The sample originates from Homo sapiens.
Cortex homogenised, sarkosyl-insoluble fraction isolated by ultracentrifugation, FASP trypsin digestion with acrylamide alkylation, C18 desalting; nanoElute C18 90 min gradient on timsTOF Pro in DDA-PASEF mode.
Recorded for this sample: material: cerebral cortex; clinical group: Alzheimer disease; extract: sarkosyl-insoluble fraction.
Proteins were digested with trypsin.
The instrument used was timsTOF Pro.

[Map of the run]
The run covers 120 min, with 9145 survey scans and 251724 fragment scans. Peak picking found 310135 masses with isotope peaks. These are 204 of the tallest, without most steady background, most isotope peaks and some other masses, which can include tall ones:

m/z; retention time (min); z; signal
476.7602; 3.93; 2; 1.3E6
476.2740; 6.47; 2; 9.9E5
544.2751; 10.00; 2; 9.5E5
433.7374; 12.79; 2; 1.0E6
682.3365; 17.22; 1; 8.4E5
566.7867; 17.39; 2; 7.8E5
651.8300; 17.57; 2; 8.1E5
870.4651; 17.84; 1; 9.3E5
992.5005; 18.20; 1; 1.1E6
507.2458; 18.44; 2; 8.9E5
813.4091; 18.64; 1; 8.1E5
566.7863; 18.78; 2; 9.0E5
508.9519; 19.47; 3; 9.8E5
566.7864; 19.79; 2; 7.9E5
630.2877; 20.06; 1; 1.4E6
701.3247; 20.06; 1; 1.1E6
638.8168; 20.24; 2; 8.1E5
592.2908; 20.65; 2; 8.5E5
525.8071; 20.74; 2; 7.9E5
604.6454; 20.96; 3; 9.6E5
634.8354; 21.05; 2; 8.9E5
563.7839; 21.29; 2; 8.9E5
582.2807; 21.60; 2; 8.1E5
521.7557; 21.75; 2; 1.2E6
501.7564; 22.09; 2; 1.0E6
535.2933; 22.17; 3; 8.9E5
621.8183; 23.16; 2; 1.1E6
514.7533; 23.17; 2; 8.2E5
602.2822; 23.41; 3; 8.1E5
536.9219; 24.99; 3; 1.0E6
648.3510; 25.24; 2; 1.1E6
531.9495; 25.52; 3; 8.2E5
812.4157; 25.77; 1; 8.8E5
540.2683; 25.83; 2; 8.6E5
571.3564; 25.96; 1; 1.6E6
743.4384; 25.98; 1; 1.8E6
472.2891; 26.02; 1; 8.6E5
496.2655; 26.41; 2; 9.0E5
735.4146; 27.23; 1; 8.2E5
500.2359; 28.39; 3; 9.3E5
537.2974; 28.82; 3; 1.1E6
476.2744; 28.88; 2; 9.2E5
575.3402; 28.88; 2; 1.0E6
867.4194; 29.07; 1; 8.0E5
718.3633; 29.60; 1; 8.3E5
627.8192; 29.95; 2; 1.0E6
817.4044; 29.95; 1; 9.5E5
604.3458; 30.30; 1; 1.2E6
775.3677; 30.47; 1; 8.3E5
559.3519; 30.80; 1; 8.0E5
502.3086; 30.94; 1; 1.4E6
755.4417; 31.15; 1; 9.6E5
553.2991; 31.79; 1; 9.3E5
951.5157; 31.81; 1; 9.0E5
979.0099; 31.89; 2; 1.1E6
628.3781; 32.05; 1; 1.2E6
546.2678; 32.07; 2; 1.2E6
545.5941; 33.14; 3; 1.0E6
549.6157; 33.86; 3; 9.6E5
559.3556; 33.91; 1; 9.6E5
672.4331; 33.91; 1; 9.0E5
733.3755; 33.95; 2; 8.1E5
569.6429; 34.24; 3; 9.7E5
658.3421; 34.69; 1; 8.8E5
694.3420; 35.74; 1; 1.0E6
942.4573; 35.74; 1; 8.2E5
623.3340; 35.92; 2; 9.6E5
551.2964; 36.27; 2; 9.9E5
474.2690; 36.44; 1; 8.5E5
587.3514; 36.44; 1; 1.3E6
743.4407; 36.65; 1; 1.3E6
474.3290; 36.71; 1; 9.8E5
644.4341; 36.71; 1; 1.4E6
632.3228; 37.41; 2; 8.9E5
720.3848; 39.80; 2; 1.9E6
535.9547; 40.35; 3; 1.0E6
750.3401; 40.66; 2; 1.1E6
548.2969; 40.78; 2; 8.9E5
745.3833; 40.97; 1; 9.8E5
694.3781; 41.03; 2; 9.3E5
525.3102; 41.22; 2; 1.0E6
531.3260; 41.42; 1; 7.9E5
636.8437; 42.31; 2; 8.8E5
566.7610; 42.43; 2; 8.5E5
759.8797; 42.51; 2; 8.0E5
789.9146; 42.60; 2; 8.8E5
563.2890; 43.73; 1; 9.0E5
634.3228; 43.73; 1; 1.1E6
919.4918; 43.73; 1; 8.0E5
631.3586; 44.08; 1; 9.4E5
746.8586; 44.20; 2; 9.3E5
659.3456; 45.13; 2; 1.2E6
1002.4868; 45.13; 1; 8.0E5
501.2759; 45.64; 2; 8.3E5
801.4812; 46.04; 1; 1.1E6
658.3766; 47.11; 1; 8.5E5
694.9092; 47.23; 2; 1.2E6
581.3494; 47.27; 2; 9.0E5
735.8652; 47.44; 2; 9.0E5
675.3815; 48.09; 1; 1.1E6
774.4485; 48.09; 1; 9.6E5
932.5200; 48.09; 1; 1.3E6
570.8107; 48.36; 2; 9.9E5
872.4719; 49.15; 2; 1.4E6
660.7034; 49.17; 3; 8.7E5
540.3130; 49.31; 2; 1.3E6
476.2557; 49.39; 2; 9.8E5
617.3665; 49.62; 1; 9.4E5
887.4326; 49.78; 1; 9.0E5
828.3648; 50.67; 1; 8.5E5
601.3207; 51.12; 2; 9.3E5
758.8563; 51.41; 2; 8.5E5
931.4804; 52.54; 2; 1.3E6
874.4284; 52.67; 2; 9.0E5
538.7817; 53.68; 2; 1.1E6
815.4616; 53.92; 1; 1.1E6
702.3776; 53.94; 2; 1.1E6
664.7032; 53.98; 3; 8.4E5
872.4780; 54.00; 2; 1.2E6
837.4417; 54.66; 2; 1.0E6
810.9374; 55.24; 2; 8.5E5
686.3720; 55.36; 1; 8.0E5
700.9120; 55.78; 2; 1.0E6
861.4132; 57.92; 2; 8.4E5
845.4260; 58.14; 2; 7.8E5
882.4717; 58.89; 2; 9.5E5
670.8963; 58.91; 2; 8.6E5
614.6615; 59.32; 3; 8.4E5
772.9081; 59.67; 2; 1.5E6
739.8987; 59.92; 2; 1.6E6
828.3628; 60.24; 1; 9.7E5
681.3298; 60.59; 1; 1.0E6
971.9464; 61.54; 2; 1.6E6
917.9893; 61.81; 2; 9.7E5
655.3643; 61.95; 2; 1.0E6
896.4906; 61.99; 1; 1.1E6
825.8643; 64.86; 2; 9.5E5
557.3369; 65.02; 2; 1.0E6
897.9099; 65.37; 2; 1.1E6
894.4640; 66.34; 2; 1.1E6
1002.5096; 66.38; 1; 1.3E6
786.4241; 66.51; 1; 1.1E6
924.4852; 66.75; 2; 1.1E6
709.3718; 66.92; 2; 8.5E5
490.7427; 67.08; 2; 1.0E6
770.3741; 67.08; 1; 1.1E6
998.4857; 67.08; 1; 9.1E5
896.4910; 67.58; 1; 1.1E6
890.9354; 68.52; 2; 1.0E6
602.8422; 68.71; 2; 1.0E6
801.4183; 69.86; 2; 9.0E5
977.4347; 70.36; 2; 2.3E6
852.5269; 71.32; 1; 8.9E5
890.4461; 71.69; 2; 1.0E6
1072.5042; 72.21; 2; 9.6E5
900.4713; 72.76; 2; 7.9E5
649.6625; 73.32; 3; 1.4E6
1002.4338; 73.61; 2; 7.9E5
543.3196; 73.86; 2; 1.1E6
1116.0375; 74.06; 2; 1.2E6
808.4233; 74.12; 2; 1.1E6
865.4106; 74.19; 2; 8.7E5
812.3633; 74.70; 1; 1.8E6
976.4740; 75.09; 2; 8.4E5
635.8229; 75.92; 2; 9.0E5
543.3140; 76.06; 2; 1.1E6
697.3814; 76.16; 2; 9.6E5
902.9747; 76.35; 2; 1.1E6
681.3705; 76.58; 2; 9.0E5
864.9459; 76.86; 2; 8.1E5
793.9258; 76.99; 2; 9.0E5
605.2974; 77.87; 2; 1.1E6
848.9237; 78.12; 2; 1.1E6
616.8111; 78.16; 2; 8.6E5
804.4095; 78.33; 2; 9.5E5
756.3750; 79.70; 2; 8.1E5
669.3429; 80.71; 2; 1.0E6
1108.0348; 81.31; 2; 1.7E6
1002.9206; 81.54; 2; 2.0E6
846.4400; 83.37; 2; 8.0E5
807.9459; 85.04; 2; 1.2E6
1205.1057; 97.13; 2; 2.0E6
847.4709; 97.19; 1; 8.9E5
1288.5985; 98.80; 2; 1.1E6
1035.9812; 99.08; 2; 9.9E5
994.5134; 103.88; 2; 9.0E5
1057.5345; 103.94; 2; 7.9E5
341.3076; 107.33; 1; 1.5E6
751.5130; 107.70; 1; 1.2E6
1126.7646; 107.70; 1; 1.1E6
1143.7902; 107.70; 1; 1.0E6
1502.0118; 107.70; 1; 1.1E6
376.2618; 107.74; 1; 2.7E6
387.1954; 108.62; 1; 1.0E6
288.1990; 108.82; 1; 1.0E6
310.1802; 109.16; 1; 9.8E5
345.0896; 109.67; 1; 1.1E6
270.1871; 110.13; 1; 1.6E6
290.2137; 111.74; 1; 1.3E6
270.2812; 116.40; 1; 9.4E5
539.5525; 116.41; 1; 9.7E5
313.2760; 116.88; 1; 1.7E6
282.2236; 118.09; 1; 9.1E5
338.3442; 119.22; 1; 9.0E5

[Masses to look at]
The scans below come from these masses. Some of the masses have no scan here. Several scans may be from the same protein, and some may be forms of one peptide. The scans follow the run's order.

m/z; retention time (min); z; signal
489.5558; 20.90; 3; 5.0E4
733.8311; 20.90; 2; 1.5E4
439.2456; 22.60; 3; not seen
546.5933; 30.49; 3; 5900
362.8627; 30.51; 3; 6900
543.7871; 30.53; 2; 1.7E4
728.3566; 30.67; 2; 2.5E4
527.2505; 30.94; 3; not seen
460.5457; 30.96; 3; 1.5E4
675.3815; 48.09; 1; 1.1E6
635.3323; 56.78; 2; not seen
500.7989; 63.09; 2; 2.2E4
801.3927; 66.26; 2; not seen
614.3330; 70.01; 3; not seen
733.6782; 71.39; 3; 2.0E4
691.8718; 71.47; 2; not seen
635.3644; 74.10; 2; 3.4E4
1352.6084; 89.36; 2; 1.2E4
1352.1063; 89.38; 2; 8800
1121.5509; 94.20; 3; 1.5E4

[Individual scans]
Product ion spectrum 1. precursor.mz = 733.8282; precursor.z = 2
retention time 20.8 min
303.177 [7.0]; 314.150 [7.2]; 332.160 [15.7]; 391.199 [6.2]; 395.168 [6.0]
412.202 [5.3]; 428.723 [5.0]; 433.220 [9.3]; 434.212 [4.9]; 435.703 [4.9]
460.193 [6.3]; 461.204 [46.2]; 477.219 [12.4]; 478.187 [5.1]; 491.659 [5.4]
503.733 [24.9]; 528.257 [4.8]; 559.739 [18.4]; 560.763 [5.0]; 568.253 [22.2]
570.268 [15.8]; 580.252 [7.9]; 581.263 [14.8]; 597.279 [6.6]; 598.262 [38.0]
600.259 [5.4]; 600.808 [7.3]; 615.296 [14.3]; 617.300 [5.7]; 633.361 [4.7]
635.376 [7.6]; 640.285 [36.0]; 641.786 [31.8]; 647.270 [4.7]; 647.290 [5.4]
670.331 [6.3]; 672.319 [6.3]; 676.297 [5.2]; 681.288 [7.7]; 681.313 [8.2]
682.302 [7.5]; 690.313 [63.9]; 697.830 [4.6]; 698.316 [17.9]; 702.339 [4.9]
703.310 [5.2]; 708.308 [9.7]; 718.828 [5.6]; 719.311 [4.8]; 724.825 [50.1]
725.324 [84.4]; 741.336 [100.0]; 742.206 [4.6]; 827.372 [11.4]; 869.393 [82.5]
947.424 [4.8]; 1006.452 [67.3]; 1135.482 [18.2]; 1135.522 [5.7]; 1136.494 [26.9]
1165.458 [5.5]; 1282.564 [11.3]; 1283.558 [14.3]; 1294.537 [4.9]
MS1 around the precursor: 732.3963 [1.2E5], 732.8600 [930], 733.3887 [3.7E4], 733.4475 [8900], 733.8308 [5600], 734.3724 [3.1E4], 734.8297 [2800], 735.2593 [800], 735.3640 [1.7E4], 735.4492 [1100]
Candidate peptides:
#1 SPFEHQTYC[Propionamide]QR: near certain
Source protein: Mitogen-activated protein kinase 1 (MAPK1, P28482) (or a close relative)
Fragment ions: 303.177 y2, 314.150 b3-H2O, 332.160 b3, 395.168 int EHQ, 460.193 y3-NH3, 461.204 b4, 477.219 y3, 503.733 y7++, 559.739 y8-NH3++, 568.253 y8++, 570.268 a5, 580.252 b5-H2O, 598.262 b5, 640.285 y4, 641.786 y9++, 681.313 y10-H2O++, 690.313 y10++, 708.308 b6-H2O, 724.825 p-H2O++, 725.324 p-H2O++ isotope, 741.336 y5, 827.372 b7, 869.393 y6, 1006.452 y7, 1282.564 y9, 1283.558 y9 isotope

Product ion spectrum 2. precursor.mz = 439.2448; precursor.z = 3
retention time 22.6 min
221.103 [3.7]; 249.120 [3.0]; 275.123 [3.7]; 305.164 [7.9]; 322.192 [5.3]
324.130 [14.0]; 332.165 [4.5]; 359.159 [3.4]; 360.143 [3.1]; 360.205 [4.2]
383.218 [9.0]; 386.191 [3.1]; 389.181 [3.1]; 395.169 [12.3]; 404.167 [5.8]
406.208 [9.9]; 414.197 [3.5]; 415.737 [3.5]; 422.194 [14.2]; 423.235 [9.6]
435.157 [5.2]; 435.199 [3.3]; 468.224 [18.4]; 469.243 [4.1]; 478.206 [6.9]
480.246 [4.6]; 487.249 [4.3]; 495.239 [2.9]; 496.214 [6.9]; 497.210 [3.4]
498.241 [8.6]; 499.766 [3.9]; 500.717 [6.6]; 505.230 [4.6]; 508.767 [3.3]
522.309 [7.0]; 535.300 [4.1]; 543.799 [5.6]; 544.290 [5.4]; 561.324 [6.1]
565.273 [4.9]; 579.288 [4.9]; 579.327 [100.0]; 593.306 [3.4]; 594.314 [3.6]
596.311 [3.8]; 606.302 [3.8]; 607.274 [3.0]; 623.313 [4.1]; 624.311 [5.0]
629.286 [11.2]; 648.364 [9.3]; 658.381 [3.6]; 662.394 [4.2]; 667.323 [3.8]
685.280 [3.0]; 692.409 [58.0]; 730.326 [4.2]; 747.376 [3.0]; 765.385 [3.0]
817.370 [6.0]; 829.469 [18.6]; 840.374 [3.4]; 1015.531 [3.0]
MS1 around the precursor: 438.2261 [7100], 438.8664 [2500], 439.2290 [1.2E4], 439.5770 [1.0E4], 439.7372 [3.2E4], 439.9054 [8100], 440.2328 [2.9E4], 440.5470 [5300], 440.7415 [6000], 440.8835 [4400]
Candidate peptides:
#1 KTAGEHLGVTFR: near certain
Source protein: MAGUK p55 subfamily member 2 (MPP2, Q14168)
Fragment ions: 305.164 y2-NH3, 322.192 y2, 324.130 int GEH, 359.159 int TAGE, 395.169 int AGEH, 406.208 y3-NH3, 423.235 y3, 469.243 b5-H2O, 487.249 b5, 522.309 y4, 579.327 y5, 594.314 y11++, 606.302 b6-H2O, 624.311 b6, 692.409 y6, 829.469 y7, 1015.531 y9

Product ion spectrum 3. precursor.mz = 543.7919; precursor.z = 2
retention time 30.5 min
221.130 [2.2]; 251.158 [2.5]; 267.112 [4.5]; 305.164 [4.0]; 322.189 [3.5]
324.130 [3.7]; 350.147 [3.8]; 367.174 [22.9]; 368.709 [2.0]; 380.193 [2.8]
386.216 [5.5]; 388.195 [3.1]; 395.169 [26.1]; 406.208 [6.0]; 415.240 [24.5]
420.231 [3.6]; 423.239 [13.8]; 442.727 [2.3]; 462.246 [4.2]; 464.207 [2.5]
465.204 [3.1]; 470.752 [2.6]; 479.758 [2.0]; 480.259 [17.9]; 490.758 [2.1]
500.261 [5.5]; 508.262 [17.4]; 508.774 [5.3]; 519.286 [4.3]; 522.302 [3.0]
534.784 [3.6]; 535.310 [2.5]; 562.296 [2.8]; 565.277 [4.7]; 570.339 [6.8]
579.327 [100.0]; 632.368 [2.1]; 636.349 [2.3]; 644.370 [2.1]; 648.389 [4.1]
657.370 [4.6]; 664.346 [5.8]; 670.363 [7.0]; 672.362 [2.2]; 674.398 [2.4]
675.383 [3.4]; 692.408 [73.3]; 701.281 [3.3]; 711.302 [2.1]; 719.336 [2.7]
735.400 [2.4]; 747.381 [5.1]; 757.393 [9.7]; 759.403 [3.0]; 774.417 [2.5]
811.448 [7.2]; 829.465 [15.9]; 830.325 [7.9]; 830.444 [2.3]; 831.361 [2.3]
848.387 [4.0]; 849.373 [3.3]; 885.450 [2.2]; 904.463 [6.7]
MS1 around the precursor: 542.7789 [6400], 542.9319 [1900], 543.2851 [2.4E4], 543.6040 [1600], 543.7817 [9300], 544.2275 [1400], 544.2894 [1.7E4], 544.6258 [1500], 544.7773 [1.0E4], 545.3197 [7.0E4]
Relative to scan 2, this peptide measures about 229.14 Da lighter. Recurring here: scan 2's y2, y3, y4, y5, y6 and y7. Shifted by that mass: scan 2's b6 to 395.169 (b4 here).
Candidate peptides:
#1 AGEHLGVTFR: near certain
Source protein: MAGUK p55 subfamily member 2 (MPP2, Q14168)
Fragment ions: 267.112 int EH, 305.164 y2-NH3, 322.189 y2, 324.130 int GEH, 367.174 a4, 380.193 int EHL, 395.169 b4, 406.208 y3-NH3, 415.240 y7++, 423.239 y3, 470.752 y8-H2O++, 479.758 y8++, 508.262 y9++, 522.302 y4, 534.784 p-H2O++, 562.296 y5-NH3, 565.277 b6, 579.327 y5, 636.349 a7, 664.346 b7, 674.398 y6-H2O, 675.383 y6-NH3, 692.408 y6, 747.381 b8-H2O, 811.448 y7-H2O, 829.465 y7

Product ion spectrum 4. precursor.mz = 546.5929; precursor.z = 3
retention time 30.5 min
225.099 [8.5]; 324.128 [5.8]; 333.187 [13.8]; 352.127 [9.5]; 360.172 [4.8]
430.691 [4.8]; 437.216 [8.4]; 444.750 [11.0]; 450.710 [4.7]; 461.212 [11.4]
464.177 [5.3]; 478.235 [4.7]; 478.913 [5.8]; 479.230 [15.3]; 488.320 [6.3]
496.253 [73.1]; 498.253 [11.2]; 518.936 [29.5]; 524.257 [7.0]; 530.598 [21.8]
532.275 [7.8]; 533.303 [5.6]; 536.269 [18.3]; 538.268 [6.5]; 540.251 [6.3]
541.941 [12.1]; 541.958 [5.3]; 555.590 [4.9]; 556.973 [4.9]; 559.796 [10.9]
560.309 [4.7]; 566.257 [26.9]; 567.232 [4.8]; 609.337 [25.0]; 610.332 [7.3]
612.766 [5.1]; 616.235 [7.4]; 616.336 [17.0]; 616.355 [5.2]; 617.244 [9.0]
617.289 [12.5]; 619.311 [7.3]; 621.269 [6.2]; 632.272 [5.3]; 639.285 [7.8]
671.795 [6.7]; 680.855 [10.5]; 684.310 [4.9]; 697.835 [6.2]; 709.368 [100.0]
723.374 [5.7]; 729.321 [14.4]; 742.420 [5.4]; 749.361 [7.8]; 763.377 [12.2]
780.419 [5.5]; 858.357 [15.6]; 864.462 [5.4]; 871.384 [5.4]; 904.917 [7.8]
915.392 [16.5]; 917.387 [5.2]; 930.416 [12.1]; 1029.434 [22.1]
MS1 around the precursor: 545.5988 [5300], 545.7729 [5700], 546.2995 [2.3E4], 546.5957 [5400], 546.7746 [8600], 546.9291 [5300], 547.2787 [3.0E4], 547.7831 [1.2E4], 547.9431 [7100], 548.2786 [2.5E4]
Candidate peptides:
#1 LEHGEYEGNLYGTR: near certain
Source protein: MAGUK p55 subfamily member 2 (MPP2, Q14168)
Fragment ions: 324.128 int EHG, 333.187 y3, 437.216 b4, 464.177 int YEGN, 478.235 y4-H2O, 479.230 y4-NH3, 496.253 y4, 566.257 b5, 609.337 y5, 621.269 y11-NH3++, 723.374 y6, 729.321 b6, 763.377 y7-NH3, 858.357 b7, 915.392 b8, 1029.434 b9

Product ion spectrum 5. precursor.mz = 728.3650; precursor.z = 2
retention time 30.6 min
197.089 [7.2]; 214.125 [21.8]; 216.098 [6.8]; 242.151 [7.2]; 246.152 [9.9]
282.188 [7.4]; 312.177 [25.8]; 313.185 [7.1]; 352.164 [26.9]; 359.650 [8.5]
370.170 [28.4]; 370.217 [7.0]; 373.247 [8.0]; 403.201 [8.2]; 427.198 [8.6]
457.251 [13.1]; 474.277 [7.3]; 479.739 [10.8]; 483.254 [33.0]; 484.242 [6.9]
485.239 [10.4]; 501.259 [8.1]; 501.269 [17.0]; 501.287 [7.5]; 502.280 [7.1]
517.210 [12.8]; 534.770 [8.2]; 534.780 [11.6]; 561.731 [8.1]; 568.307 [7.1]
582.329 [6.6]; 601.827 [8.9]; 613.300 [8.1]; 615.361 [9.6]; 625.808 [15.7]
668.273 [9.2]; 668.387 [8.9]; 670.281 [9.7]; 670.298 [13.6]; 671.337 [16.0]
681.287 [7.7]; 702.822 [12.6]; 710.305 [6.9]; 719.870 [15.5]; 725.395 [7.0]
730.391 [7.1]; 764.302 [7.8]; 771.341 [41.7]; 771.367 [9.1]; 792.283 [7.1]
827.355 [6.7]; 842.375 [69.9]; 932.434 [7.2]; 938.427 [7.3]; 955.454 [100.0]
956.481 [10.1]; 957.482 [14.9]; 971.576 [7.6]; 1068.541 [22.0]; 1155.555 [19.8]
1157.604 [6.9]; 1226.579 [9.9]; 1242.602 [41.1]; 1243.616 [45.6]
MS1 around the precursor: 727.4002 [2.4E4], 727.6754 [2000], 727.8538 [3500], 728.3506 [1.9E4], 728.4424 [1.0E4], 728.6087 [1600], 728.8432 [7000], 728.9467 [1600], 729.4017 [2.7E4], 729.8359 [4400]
Candidate peptides:
#1 NVSSLIATNEDHR: near certain
Source protein: Adenomatous polyposis coli protein (APC, P25054)
Fragment ions: 197.089 b2-NH3, 216.098 int TN, 312.177 y2, 370.170 b4-H2O, 427.198 y3, 483.254 b5-H2O, 484.242 b5-NH3, 501.269 b5, 534.780 y9++, 613.300 y11-NH3++, 670.298 y5, 671.337 y12++, 771.341 y6, 842.375 y7, 938.427 y8-NH3, 955.454 y8, 1068.541 y9, 1155.555 y10, 1242.602 y11, 1243.616 y11 isotope

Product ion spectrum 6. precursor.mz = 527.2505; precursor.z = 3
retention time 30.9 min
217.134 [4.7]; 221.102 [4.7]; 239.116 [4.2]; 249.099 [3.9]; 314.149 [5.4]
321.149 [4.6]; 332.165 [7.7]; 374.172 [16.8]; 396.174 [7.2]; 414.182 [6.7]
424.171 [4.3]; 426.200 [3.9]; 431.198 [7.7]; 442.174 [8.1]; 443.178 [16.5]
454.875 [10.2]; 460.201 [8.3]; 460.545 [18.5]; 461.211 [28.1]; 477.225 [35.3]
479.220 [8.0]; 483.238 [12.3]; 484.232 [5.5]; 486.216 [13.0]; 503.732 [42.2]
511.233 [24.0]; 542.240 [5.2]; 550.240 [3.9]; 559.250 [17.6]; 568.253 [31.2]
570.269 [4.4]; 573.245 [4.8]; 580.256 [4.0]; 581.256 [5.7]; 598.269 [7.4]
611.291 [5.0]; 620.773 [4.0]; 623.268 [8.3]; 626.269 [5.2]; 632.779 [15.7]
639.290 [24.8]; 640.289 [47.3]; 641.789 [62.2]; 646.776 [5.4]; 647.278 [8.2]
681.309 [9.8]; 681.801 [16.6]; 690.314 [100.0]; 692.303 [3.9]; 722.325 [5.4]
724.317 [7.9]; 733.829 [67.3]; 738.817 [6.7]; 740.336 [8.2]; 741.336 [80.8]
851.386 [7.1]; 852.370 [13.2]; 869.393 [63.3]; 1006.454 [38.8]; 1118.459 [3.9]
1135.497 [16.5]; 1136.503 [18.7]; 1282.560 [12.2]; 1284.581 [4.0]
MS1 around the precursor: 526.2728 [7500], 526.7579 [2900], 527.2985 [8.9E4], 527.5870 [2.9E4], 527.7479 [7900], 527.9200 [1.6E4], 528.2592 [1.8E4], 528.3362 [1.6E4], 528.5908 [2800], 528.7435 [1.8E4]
Against scan 1, this peptide measures about 113.09 Da heavier. Shared peaks include scan 1's y5, y6, y7, y7++, y8++, y9, y9++ and y10++.
Candidate peptides:
#1 ISPFEHQTYC[Propionamide]QR: near certain
Source protein: Mitogen-activated protein kinase 1 (MAPK1, P28482) (or a close relative)
Fragment ions: 239.116 y3++, 374.172 int PFE, 414.182 int FEH, 426.200 y6-H2O++, 460.201 y3-NH3, 460.545 y10+++, 477.225 y3, 503.732 y7++, 511.233 int PFEH, 542.240 int FEHQ, 559.250 y8-H2O++, 568.253 y8++, 623.268 y4-NH3, 632.779 y9-H2O++, 639.290 b10++, 640.289 y4, 641.789 y9++, 681.309 y10-H2O++, 681.801 y10-NH3++, 690.314 y10++, 733.829 y11++, 740.336 int PFEHQT, 741.336 y5, 851.386 y6-H2O, 852.370 y6-NH3, 869.393 y6, 1006.454 y7, 1135.497 y8, 1136.503 y8 isotope, 1282.560 y9

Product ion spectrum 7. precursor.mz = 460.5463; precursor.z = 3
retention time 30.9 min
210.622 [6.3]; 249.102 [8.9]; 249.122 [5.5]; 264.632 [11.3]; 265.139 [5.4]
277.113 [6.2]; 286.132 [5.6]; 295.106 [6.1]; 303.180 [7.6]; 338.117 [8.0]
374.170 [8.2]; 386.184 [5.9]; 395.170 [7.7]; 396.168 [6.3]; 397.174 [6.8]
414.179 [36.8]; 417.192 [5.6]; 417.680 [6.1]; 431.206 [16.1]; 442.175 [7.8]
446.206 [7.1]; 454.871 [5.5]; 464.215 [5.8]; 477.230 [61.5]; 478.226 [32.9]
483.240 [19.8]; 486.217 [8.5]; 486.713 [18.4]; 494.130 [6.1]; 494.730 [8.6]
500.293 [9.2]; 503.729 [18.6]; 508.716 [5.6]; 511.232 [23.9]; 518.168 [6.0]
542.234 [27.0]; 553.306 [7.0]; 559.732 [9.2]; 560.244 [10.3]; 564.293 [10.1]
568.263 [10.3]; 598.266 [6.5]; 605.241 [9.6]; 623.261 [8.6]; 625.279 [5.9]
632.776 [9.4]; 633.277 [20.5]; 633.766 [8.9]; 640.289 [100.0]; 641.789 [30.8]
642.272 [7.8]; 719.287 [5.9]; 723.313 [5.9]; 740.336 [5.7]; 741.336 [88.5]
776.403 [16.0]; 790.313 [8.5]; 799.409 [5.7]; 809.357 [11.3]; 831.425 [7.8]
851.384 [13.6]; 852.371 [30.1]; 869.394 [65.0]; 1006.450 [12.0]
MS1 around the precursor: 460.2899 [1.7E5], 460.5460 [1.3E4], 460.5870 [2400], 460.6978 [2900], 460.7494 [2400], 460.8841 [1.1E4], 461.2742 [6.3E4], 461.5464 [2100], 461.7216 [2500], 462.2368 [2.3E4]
Compared with scan 1, this peptide measures about 87.02 Da lighter. Shared peaks include that scan's y2, y3, y4, y5, y6, y7, y7++ and y9++. Shifted by that mass: that scan's b4 to 374.170 (b3 here), b5 to 511.232 (b4 here), b7 to 740.336 (b6 here).
Candidate peptides:
#1 PFEHQTYC[Propionamide]QR: near certain
Source protein: Mitogen-activated protein kinase 1 (MAPK1, P28482) (or a close relative)
Fragment ions: 303.180 y2, 338.117 int YC[Propionamide], 374.170 b3, 395.170 int EHQ, 396.168 int FEH-H2O, 414.179 int FEH, 454.871 p-NH3+++, 477.230 y3, 494.730 y7-H2O++, 503.729 y7++, 511.232 b4, 542.234 int FEHQ, 559.732 y8-NH3++, 623.261 y4-NH3, 632.776 y9-H2O++, 633.277 y9-NH3++, 640.289 y4, 641.789 y9++, 723.313 b6-NH3, 740.336 b6, 741.336 y5, 851.384 y6-H2O, 852.371 y6-NH3, 869.394 y6, 1006.450 y7

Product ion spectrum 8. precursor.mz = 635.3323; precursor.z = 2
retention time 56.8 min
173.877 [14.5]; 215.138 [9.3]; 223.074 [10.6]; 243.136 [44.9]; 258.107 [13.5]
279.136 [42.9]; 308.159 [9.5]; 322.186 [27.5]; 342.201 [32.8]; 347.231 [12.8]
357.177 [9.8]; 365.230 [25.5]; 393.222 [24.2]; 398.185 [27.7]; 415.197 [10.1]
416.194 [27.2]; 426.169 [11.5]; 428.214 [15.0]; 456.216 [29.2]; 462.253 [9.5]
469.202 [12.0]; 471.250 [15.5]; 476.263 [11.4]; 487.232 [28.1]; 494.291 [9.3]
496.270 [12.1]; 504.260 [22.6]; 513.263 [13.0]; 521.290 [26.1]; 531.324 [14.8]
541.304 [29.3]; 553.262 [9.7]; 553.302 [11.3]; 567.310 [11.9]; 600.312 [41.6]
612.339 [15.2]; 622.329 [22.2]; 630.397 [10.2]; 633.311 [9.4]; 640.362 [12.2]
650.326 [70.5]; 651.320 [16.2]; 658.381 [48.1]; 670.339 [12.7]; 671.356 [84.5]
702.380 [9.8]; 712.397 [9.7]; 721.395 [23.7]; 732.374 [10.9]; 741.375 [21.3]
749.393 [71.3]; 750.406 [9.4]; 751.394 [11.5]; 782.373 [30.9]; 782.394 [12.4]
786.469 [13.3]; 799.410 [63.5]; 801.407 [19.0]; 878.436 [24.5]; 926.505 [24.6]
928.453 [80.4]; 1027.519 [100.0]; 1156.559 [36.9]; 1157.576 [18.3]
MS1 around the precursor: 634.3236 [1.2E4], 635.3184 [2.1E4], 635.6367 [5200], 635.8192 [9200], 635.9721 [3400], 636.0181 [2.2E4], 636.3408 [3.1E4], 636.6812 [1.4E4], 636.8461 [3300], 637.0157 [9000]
Candidate peptides:
#1 IEVEQALAHPY: near certain
Source protein: Mitogen-activated protein kinase 1 (MAPK1, P28482)
Fragment ions: 215.138 a2, 243.136 b2, 258.107 int EQ, 279.136 y2, 322.186 int LAH, 342.201 b3, 357.177 int VEQ, 393.222 int ALAH, 398.185 y3-H2O, 416.194 y3, 428.214 int VEQA, 456.216 y8-NH3++, 471.250 b4, 487.232 y4, 496.270 b9++, 600.312 y5, 670.339 b6, 671.356 y6, 782.373 y7-NH3, 799.410 y7, 928.453 y8, 1027.519 y9, 1156.559 y10

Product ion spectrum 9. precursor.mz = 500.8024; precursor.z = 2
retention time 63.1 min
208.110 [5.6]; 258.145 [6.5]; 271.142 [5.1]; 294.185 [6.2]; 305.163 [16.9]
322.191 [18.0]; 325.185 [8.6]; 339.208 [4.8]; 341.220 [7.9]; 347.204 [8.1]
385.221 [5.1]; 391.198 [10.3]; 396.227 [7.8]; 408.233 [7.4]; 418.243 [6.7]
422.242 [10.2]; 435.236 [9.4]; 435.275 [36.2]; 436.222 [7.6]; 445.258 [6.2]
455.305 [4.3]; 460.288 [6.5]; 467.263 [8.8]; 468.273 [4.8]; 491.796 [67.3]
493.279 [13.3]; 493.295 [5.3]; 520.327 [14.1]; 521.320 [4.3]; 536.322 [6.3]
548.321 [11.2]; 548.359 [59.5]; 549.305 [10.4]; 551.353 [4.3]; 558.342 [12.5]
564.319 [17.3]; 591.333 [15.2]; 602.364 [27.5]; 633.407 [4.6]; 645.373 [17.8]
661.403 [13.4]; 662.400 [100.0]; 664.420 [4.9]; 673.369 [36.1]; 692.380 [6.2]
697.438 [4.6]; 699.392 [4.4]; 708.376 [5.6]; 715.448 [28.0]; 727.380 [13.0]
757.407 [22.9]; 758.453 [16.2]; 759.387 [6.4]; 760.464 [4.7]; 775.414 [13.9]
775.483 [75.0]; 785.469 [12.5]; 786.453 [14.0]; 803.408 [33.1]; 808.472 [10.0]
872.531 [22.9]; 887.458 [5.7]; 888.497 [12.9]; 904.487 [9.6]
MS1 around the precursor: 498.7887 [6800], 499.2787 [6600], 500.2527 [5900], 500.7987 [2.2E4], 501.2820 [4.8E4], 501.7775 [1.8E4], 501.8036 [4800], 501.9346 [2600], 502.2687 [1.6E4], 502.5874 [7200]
Candidate peptides:
#1 QPINLIFR: near certain
Source protein: Small nuclear ribonucleoprotein E (SNRPE, P62304)
Fragment ions: 208.110 b2-H2O, 305.163 y2-NH3, 322.191 y2, 339.208 b3, 341.220 int INL, 418.243 y3-NH3, 435.236 b4-H2O, 435.275 y3, 436.222 b4-NH3, 491.796 p-H2O++, 548.321 b5-H2O, 548.359 y4, 549.305 b5-NH3, 645.373 y5-NH3, 661.403 b6-H2O, 662.400 y5, 758.453 y6-NH3, 775.483 y6, 808.472 b7-H2O, 872.531 y7

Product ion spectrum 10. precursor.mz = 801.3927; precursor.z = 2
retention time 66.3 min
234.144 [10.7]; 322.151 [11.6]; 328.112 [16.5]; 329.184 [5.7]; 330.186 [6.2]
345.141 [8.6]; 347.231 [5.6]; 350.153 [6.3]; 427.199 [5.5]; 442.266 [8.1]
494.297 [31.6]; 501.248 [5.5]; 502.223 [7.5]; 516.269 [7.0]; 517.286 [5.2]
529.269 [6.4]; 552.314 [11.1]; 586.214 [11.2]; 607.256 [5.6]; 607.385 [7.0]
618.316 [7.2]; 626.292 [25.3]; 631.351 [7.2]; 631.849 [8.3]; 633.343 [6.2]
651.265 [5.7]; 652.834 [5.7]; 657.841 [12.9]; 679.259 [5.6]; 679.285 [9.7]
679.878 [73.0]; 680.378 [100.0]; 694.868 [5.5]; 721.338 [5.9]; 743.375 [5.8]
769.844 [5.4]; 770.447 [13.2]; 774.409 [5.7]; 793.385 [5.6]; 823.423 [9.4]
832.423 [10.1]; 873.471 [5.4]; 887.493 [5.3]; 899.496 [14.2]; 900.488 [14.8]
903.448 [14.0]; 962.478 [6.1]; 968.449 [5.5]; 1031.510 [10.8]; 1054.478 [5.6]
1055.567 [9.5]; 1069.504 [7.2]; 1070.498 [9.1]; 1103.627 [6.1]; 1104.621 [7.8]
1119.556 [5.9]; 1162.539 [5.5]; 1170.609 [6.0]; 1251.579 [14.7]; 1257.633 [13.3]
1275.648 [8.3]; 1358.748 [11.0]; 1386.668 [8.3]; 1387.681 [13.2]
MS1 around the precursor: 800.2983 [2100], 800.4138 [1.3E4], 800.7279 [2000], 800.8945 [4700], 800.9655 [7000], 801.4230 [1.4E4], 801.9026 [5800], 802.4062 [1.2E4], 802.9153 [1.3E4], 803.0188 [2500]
Candidate peptides:
#1 SQESDGVEYIFISK: near certain
Source protein: MAGUK p55 subfamily member 7 (MPP7, Q5T2T1)
Fragment ions: 234.144 y2, 328.112 b3-NH3, 345.141 b3, 347.231 y3, 494.297 y4, 586.214 b6-H2O, 607.385 y5, 770.447 y6, 899.496 y7, 1055.567 y9, 1170.609 y10, 1257.633 y11, 1386.668 y12, 1387.681 y12 isotope

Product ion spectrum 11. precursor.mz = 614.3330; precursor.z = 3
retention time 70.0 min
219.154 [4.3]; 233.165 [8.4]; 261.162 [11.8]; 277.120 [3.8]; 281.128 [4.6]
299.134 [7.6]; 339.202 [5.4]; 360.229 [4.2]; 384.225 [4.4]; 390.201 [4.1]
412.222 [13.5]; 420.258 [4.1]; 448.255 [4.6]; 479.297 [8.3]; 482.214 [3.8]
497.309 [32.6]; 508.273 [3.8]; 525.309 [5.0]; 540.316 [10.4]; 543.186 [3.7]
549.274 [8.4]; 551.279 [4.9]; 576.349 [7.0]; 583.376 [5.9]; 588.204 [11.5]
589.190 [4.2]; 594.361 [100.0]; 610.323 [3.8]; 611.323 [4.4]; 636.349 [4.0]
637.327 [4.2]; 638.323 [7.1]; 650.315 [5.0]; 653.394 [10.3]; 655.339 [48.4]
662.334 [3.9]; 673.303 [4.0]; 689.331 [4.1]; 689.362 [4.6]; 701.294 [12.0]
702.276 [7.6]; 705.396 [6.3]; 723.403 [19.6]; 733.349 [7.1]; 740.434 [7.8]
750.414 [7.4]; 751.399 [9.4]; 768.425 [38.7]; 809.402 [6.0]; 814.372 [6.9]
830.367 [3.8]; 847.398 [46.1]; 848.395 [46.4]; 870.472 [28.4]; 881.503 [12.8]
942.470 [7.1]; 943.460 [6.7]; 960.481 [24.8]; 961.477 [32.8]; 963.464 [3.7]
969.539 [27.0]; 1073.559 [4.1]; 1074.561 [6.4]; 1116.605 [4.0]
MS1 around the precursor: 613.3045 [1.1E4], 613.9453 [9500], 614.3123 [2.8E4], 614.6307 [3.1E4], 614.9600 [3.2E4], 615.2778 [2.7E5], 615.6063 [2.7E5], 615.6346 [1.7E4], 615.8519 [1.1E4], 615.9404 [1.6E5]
Candidate peptides:
#1 DLKPSNLLLNT[Dehydrated]TC[Propionamide]DLK: long shot
#2 DLKPSNLLINT[Dehydrated]TC[Propionamide]DLK: long shot
Source protein: Mitogen-activated protein kinase 1 (MAPK1, P28482) (or a close relative), if the peptide is right
Fragment ions (top candidate): 299.134 int PSN, 339.202 b3-H2O, 549.274 y4, 637.327 b6-H2O, 638.323 b6-NH3, 650.315 y5, 655.339 b6, 733.349 y6, 750.414 b7-H2O, 751.399 b7-NH3, 768.425 b7, 830.367 y7-NH3, 847.398 y7, 848.395 y7 isotope, 881.503 b8, 942.470 y8-H2O, 943.460 y8-NH3, 960.481 y8, 1073.559 y9

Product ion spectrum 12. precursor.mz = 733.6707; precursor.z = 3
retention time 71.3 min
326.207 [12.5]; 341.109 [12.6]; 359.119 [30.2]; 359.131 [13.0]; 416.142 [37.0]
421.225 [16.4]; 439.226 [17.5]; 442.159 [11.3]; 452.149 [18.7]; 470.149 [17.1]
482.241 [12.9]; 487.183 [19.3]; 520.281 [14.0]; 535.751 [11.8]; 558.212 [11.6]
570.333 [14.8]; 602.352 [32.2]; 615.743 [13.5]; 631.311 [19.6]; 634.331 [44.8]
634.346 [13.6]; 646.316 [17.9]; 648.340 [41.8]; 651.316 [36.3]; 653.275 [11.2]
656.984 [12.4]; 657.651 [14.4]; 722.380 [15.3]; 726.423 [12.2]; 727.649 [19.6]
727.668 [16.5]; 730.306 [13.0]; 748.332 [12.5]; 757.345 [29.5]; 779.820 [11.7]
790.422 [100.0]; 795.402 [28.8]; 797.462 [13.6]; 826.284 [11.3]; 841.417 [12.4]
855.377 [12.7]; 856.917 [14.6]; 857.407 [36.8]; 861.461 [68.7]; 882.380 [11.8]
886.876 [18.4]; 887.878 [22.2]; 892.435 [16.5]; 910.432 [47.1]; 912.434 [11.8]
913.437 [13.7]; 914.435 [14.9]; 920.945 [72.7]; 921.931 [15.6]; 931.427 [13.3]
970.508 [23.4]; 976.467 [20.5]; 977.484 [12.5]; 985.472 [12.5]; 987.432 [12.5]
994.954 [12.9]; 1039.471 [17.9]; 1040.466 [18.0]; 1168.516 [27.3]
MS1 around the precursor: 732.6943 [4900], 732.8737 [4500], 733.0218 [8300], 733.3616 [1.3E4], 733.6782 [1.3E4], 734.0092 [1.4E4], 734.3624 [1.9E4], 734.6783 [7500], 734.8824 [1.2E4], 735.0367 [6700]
Candidate peptides:
#1 DDQGAAKPFTEEDFQEMIK: near certain
Source protein: MAGUK p55 subfamily member 7 (MPP7, Q5T2T1)
Fragment ions: 341.109 b3-H2O, 359.119 b3, 416.142 b4, 470.149 b5-NH3, 487.183 b5, 520.281 y4, 558.212 b6, 631.311 y5-NH3, 648.340 y5, 656.984 y17+++, 727.668 p-H2O+++, 748.332 y12-H2O++, 757.345 y12++, 795.402 y6, 856.917 y14++, 892.435 y15++, 910.432 y7, 912.434 b9-H2O, 913.437 b9-H2O isotope, 914.435 b9-H2O 2nd isotope, 920.945 y16++, 976.467 y17-NH3++, 1039.471 y8, 1040.466 y8 isotope, 1168.516 y9

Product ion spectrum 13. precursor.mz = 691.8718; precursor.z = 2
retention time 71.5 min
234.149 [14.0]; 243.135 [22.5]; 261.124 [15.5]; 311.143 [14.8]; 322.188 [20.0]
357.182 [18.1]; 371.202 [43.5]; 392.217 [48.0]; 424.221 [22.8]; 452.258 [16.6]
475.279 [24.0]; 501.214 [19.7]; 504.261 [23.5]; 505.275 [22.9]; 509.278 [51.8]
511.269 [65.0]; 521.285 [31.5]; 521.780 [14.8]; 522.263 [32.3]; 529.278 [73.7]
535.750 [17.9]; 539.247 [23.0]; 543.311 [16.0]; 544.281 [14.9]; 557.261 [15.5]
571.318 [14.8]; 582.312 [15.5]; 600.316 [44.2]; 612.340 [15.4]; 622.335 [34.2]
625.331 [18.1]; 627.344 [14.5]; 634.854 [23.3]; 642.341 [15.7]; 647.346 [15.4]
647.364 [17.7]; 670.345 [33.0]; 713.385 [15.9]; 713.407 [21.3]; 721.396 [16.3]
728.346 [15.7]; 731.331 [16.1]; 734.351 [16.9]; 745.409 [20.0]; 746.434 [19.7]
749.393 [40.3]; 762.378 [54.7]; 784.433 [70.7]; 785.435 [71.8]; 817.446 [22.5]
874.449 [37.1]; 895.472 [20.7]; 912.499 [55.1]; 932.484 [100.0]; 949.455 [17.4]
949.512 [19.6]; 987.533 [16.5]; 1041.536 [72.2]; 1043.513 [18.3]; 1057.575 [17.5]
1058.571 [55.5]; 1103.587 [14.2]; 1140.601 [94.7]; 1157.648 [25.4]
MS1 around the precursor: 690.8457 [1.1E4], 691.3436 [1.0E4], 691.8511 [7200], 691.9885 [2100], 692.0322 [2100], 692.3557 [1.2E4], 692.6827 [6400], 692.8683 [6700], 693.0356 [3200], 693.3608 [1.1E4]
Compared with scan 8, this peptide measures about 113.08 Da heavier. Shared peaks include scan 8's b2 and b6. Moved by the same mass: that scan's y2 to 392.217 (y3 here), y3 to 529.278 (y4 here), y4 to 600.316 (y5 here), y5 to 713.407 (y6 here), y6 to 784.433 (y7 here).
Candidate peptides:
#1 IEVEQALAHPYL: near certain
Source protein: Mitogen-activated protein kinase 1 (MAPK1, P28482)
Fragment ions: 243.135 b2, 322.188 int LAH, 392.217 y3, 511.269 y4-H2O, 529.278 y4, 600.316 y5, 670.345 b6, 713.407 y6, 784.433 y7, 785.435 y7 isotope, 895.472 y8-NH3, 912.499 y8, 1041.536 y9, 1140.601 y10

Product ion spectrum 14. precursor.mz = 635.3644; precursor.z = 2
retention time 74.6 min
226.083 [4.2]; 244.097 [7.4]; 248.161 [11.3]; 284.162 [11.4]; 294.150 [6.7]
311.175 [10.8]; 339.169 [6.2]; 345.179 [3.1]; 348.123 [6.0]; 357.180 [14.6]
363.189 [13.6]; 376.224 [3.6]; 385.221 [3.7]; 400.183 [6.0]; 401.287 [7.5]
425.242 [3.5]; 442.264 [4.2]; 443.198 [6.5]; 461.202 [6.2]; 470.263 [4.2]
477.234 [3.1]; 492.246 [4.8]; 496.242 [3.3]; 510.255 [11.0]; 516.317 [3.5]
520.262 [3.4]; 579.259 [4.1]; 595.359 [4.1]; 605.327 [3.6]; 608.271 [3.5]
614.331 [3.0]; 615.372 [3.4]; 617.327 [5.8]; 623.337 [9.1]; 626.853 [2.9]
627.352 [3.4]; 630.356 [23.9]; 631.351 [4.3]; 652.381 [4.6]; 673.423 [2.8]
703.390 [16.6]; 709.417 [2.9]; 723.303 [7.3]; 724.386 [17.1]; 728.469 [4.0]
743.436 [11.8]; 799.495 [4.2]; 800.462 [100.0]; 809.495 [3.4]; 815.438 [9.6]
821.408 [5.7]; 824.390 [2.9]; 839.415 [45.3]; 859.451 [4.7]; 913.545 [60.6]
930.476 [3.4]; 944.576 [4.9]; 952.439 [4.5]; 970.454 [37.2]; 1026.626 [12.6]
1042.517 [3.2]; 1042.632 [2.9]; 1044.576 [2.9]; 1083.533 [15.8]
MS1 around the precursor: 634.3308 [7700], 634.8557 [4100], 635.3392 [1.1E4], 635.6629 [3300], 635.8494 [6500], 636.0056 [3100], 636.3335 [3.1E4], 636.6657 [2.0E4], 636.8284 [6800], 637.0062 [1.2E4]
Candidate peptides:
#1 ENIIGINDIIR: near certain
Source protein: Mitogen-activated protein kinase 1 (MAPK1, P28482)
Fragment ions: 226.083 b2-H2O, 244.097 b2, 339.169 b3-H2O, 357.180 b3, 400.183 int GIND, 401.287 y3, 442.264 a4, 470.263 b4, 510.255 b5-NH3, 516.317 y4, 623.337 b6-NH3, 626.853 p-NH3++, 627.352 p-NH3++ isotope, 630.356 y5, 743.436 y6, 800.462 y7, 913.545 y8, 1026.626 y9

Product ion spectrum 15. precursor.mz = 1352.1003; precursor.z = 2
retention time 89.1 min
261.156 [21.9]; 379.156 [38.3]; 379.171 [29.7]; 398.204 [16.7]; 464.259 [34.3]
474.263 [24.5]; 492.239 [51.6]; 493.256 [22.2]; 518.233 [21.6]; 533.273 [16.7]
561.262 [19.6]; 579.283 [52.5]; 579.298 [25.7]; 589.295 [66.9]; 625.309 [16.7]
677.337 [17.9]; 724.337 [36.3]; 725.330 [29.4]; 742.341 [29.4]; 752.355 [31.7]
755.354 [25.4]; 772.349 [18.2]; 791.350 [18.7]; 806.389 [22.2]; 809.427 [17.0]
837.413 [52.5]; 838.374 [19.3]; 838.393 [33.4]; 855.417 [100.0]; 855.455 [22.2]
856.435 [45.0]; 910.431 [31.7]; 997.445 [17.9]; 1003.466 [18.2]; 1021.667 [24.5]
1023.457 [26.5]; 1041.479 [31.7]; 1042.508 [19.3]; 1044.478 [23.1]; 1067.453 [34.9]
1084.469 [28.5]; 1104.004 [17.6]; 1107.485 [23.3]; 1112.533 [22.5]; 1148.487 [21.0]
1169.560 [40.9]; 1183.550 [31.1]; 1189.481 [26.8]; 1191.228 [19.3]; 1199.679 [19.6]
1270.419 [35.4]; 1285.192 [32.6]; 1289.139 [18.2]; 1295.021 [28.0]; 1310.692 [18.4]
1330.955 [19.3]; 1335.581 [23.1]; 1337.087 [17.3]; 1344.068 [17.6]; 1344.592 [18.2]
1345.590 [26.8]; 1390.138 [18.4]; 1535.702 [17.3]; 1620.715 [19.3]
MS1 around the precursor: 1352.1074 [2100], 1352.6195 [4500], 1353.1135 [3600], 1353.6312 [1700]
Candidate peptides:
#1 YTNLSYIGEGAYGMVC[Propionamide]SAYDNVNK: near certain
Source protein: Mitogen-activated protein kinase 1 (MAPK1, P28482)
Fragment ions: 261.156 y2, 379.156 b3, 474.263 y4, 492.239 b4, 561.262 b5-H2O, 579.283 b5, 589.295 y5, 724.337 b6-H2O, 742.341 b6, 752.355 y6, 837.413 b7-H2O, 838.393 b7-NH3, 855.417 b7, 910.431 y8, 1041.479 b9, 1067.453 y9-NH3, 1084.469 y9, 1169.560 b11, 1183.550 y10

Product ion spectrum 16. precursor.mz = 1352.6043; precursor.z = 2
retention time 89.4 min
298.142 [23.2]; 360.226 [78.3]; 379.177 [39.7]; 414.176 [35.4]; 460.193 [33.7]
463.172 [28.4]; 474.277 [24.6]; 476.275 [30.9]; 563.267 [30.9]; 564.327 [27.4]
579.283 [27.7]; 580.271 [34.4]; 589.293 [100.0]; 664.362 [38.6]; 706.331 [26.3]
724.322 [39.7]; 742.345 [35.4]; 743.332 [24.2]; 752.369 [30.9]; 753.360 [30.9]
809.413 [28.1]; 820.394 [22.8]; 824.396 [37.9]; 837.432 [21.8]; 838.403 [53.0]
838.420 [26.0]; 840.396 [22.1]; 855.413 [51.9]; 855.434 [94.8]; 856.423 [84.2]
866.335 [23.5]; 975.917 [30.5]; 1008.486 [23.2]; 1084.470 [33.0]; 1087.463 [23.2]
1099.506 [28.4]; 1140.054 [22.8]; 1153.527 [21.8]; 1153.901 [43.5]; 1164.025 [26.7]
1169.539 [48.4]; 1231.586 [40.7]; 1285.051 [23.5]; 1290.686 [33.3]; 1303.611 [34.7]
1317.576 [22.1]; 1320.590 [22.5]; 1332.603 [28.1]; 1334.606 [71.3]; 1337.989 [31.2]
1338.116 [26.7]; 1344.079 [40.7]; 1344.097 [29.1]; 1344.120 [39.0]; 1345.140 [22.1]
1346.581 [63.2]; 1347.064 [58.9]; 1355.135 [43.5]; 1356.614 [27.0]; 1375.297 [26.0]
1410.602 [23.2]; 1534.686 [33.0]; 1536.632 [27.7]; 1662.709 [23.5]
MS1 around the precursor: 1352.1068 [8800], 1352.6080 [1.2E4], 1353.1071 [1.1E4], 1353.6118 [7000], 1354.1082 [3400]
Candidate peptides:
#1 YTN[Deamidated]LSYIGEGAYGMVC[Propionamide]SAYDNVNK: toss-up
#2 YTNLSYIGEGAYGMVC[Propionamide]SAYDNVNK selected as M+1: long shot
Source protein: Mitogen-activated protein kinase 1 (MAPK1, P28482), if the peptide is right
Fragment ions (top candidate): 360.226 y3, 474.277 y4, 580.271 b5, 589.293 y5, 743.332 b6, 752.369 y6, 838.403 b7-H2O, 856.423 b7, 1084.470 y9, 1099.506 b10, 1153.527 b11-NH3, 1344.079 p-NH3++, 1534.686 y13, 1662.709 y15

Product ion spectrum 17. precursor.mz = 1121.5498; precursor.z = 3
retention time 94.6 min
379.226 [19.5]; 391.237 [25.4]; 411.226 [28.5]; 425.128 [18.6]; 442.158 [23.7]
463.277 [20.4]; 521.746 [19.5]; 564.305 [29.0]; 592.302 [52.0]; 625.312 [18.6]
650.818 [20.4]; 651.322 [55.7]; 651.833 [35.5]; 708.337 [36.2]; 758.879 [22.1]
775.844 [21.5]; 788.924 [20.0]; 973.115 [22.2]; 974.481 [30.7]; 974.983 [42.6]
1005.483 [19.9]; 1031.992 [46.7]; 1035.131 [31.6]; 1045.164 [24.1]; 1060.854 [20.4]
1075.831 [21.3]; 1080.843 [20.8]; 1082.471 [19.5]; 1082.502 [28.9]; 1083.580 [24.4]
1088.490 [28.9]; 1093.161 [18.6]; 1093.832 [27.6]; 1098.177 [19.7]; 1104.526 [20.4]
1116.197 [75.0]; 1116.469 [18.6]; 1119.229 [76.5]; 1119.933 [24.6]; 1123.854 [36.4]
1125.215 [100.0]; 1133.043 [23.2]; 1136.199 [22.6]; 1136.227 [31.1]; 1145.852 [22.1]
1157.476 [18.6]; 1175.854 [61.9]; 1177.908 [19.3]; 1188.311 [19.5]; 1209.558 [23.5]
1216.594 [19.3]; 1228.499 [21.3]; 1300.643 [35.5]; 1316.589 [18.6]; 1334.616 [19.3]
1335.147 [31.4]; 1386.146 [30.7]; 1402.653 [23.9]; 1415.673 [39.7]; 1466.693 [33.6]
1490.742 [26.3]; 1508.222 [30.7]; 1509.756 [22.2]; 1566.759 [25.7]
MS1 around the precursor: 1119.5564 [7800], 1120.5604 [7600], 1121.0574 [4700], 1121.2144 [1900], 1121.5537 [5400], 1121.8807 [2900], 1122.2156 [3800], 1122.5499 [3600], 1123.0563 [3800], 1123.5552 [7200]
Candidate peptides:
#1 IEVEQALAHPYLEQYYDPSDEPIAEAPFK: toss-up
Source protein: Mitogen-activated protein kinase 1 (MAPK1, P28482), if the peptide is right
Fragment ions: 391.237 y3, 650.818 y12++, 708.337 y13++, 974.481 b16++, 974.983 b16++ isotope, 1031.992 b17++, 1300.643 y12, 1415.673 y13

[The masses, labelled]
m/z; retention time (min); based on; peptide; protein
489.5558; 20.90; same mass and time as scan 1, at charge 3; SPFEHQTYC[Propionamide]QR; MAPK1 (or a close relative)
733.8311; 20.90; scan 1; SPFEHQTYC[Propionamide]QR; MAPK1 (or a close relative)
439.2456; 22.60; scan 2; KTAGEHLGVTFR; MPP2
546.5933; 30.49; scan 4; LEHGEYEGNLYGTR; MPP2
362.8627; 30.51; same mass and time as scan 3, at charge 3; AGEHLGVTFR; MPP2
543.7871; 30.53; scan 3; AGEHLGVTFR; MPP2
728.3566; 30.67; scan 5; NVSSLIATNEDHR; APC
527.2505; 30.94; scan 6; ISPFEHQTYC[Propionamide]QR; MAPK1 (or a close relative)
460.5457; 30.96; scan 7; PFEHQTYC[Propionamide]QR; MAPK1 (or a close relative)
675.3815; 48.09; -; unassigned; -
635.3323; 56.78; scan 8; IEVEQALAHPY; MAPK1
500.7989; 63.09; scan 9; QPINLIFR; SNRPE
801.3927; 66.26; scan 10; SQESDGVEYIFISK; MPP7
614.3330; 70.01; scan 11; DLKPSNLLLNT[Dehydrated]TC[Propionamide]DLK (only a guess); MAPK1 (or a close relative), if the peptide is right
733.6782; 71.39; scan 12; DDQGAAKPFTEEDFQEMIK; MPP7
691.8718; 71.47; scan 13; IEVEQALAHPYL; MAPK1
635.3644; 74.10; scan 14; ENIIGINDIIR; MAPK1
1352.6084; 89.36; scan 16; YTN[Deamidated]LSYIGEGAYGMVC[Propionamide]SAYDNVNK (only a guess); MAPK1, if the peptide is right
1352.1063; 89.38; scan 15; YTNLSYIGEGAYGMVC[Propionamide]SAYDNVNK; MAPK1
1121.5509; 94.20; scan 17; IEVEQALAHPYLEQYYDPSDEPIAEAPFK (uncertain); MAPK1, if the peptide is right

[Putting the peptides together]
- Scans 1, 6, 7, 8, 13, 14 and 15: 7 peptides of Mitogen-activated protein kinase 1 (MAPK1, P28482). These scans cover residues 25-48, 56-67, 81-91 and 302-313 of its 360 residues. 3 of the peptides could also come from a close relative. Scans 11, 16 and 17 may belong here too.
- Scans 2, 3 and 4: 3 peptides of MAGUK p55 subfamily member 2 (MPP2, Q14168). These scans cover residues 169-180 and 441-454 of its 576 residues.
- Scans 10 and 12: 2 peptides of MAGUK p55 subfamily member 7 (MPP7, Q5T2T1). These scans cover residues 409-422 and 508-526 of its 576 residues.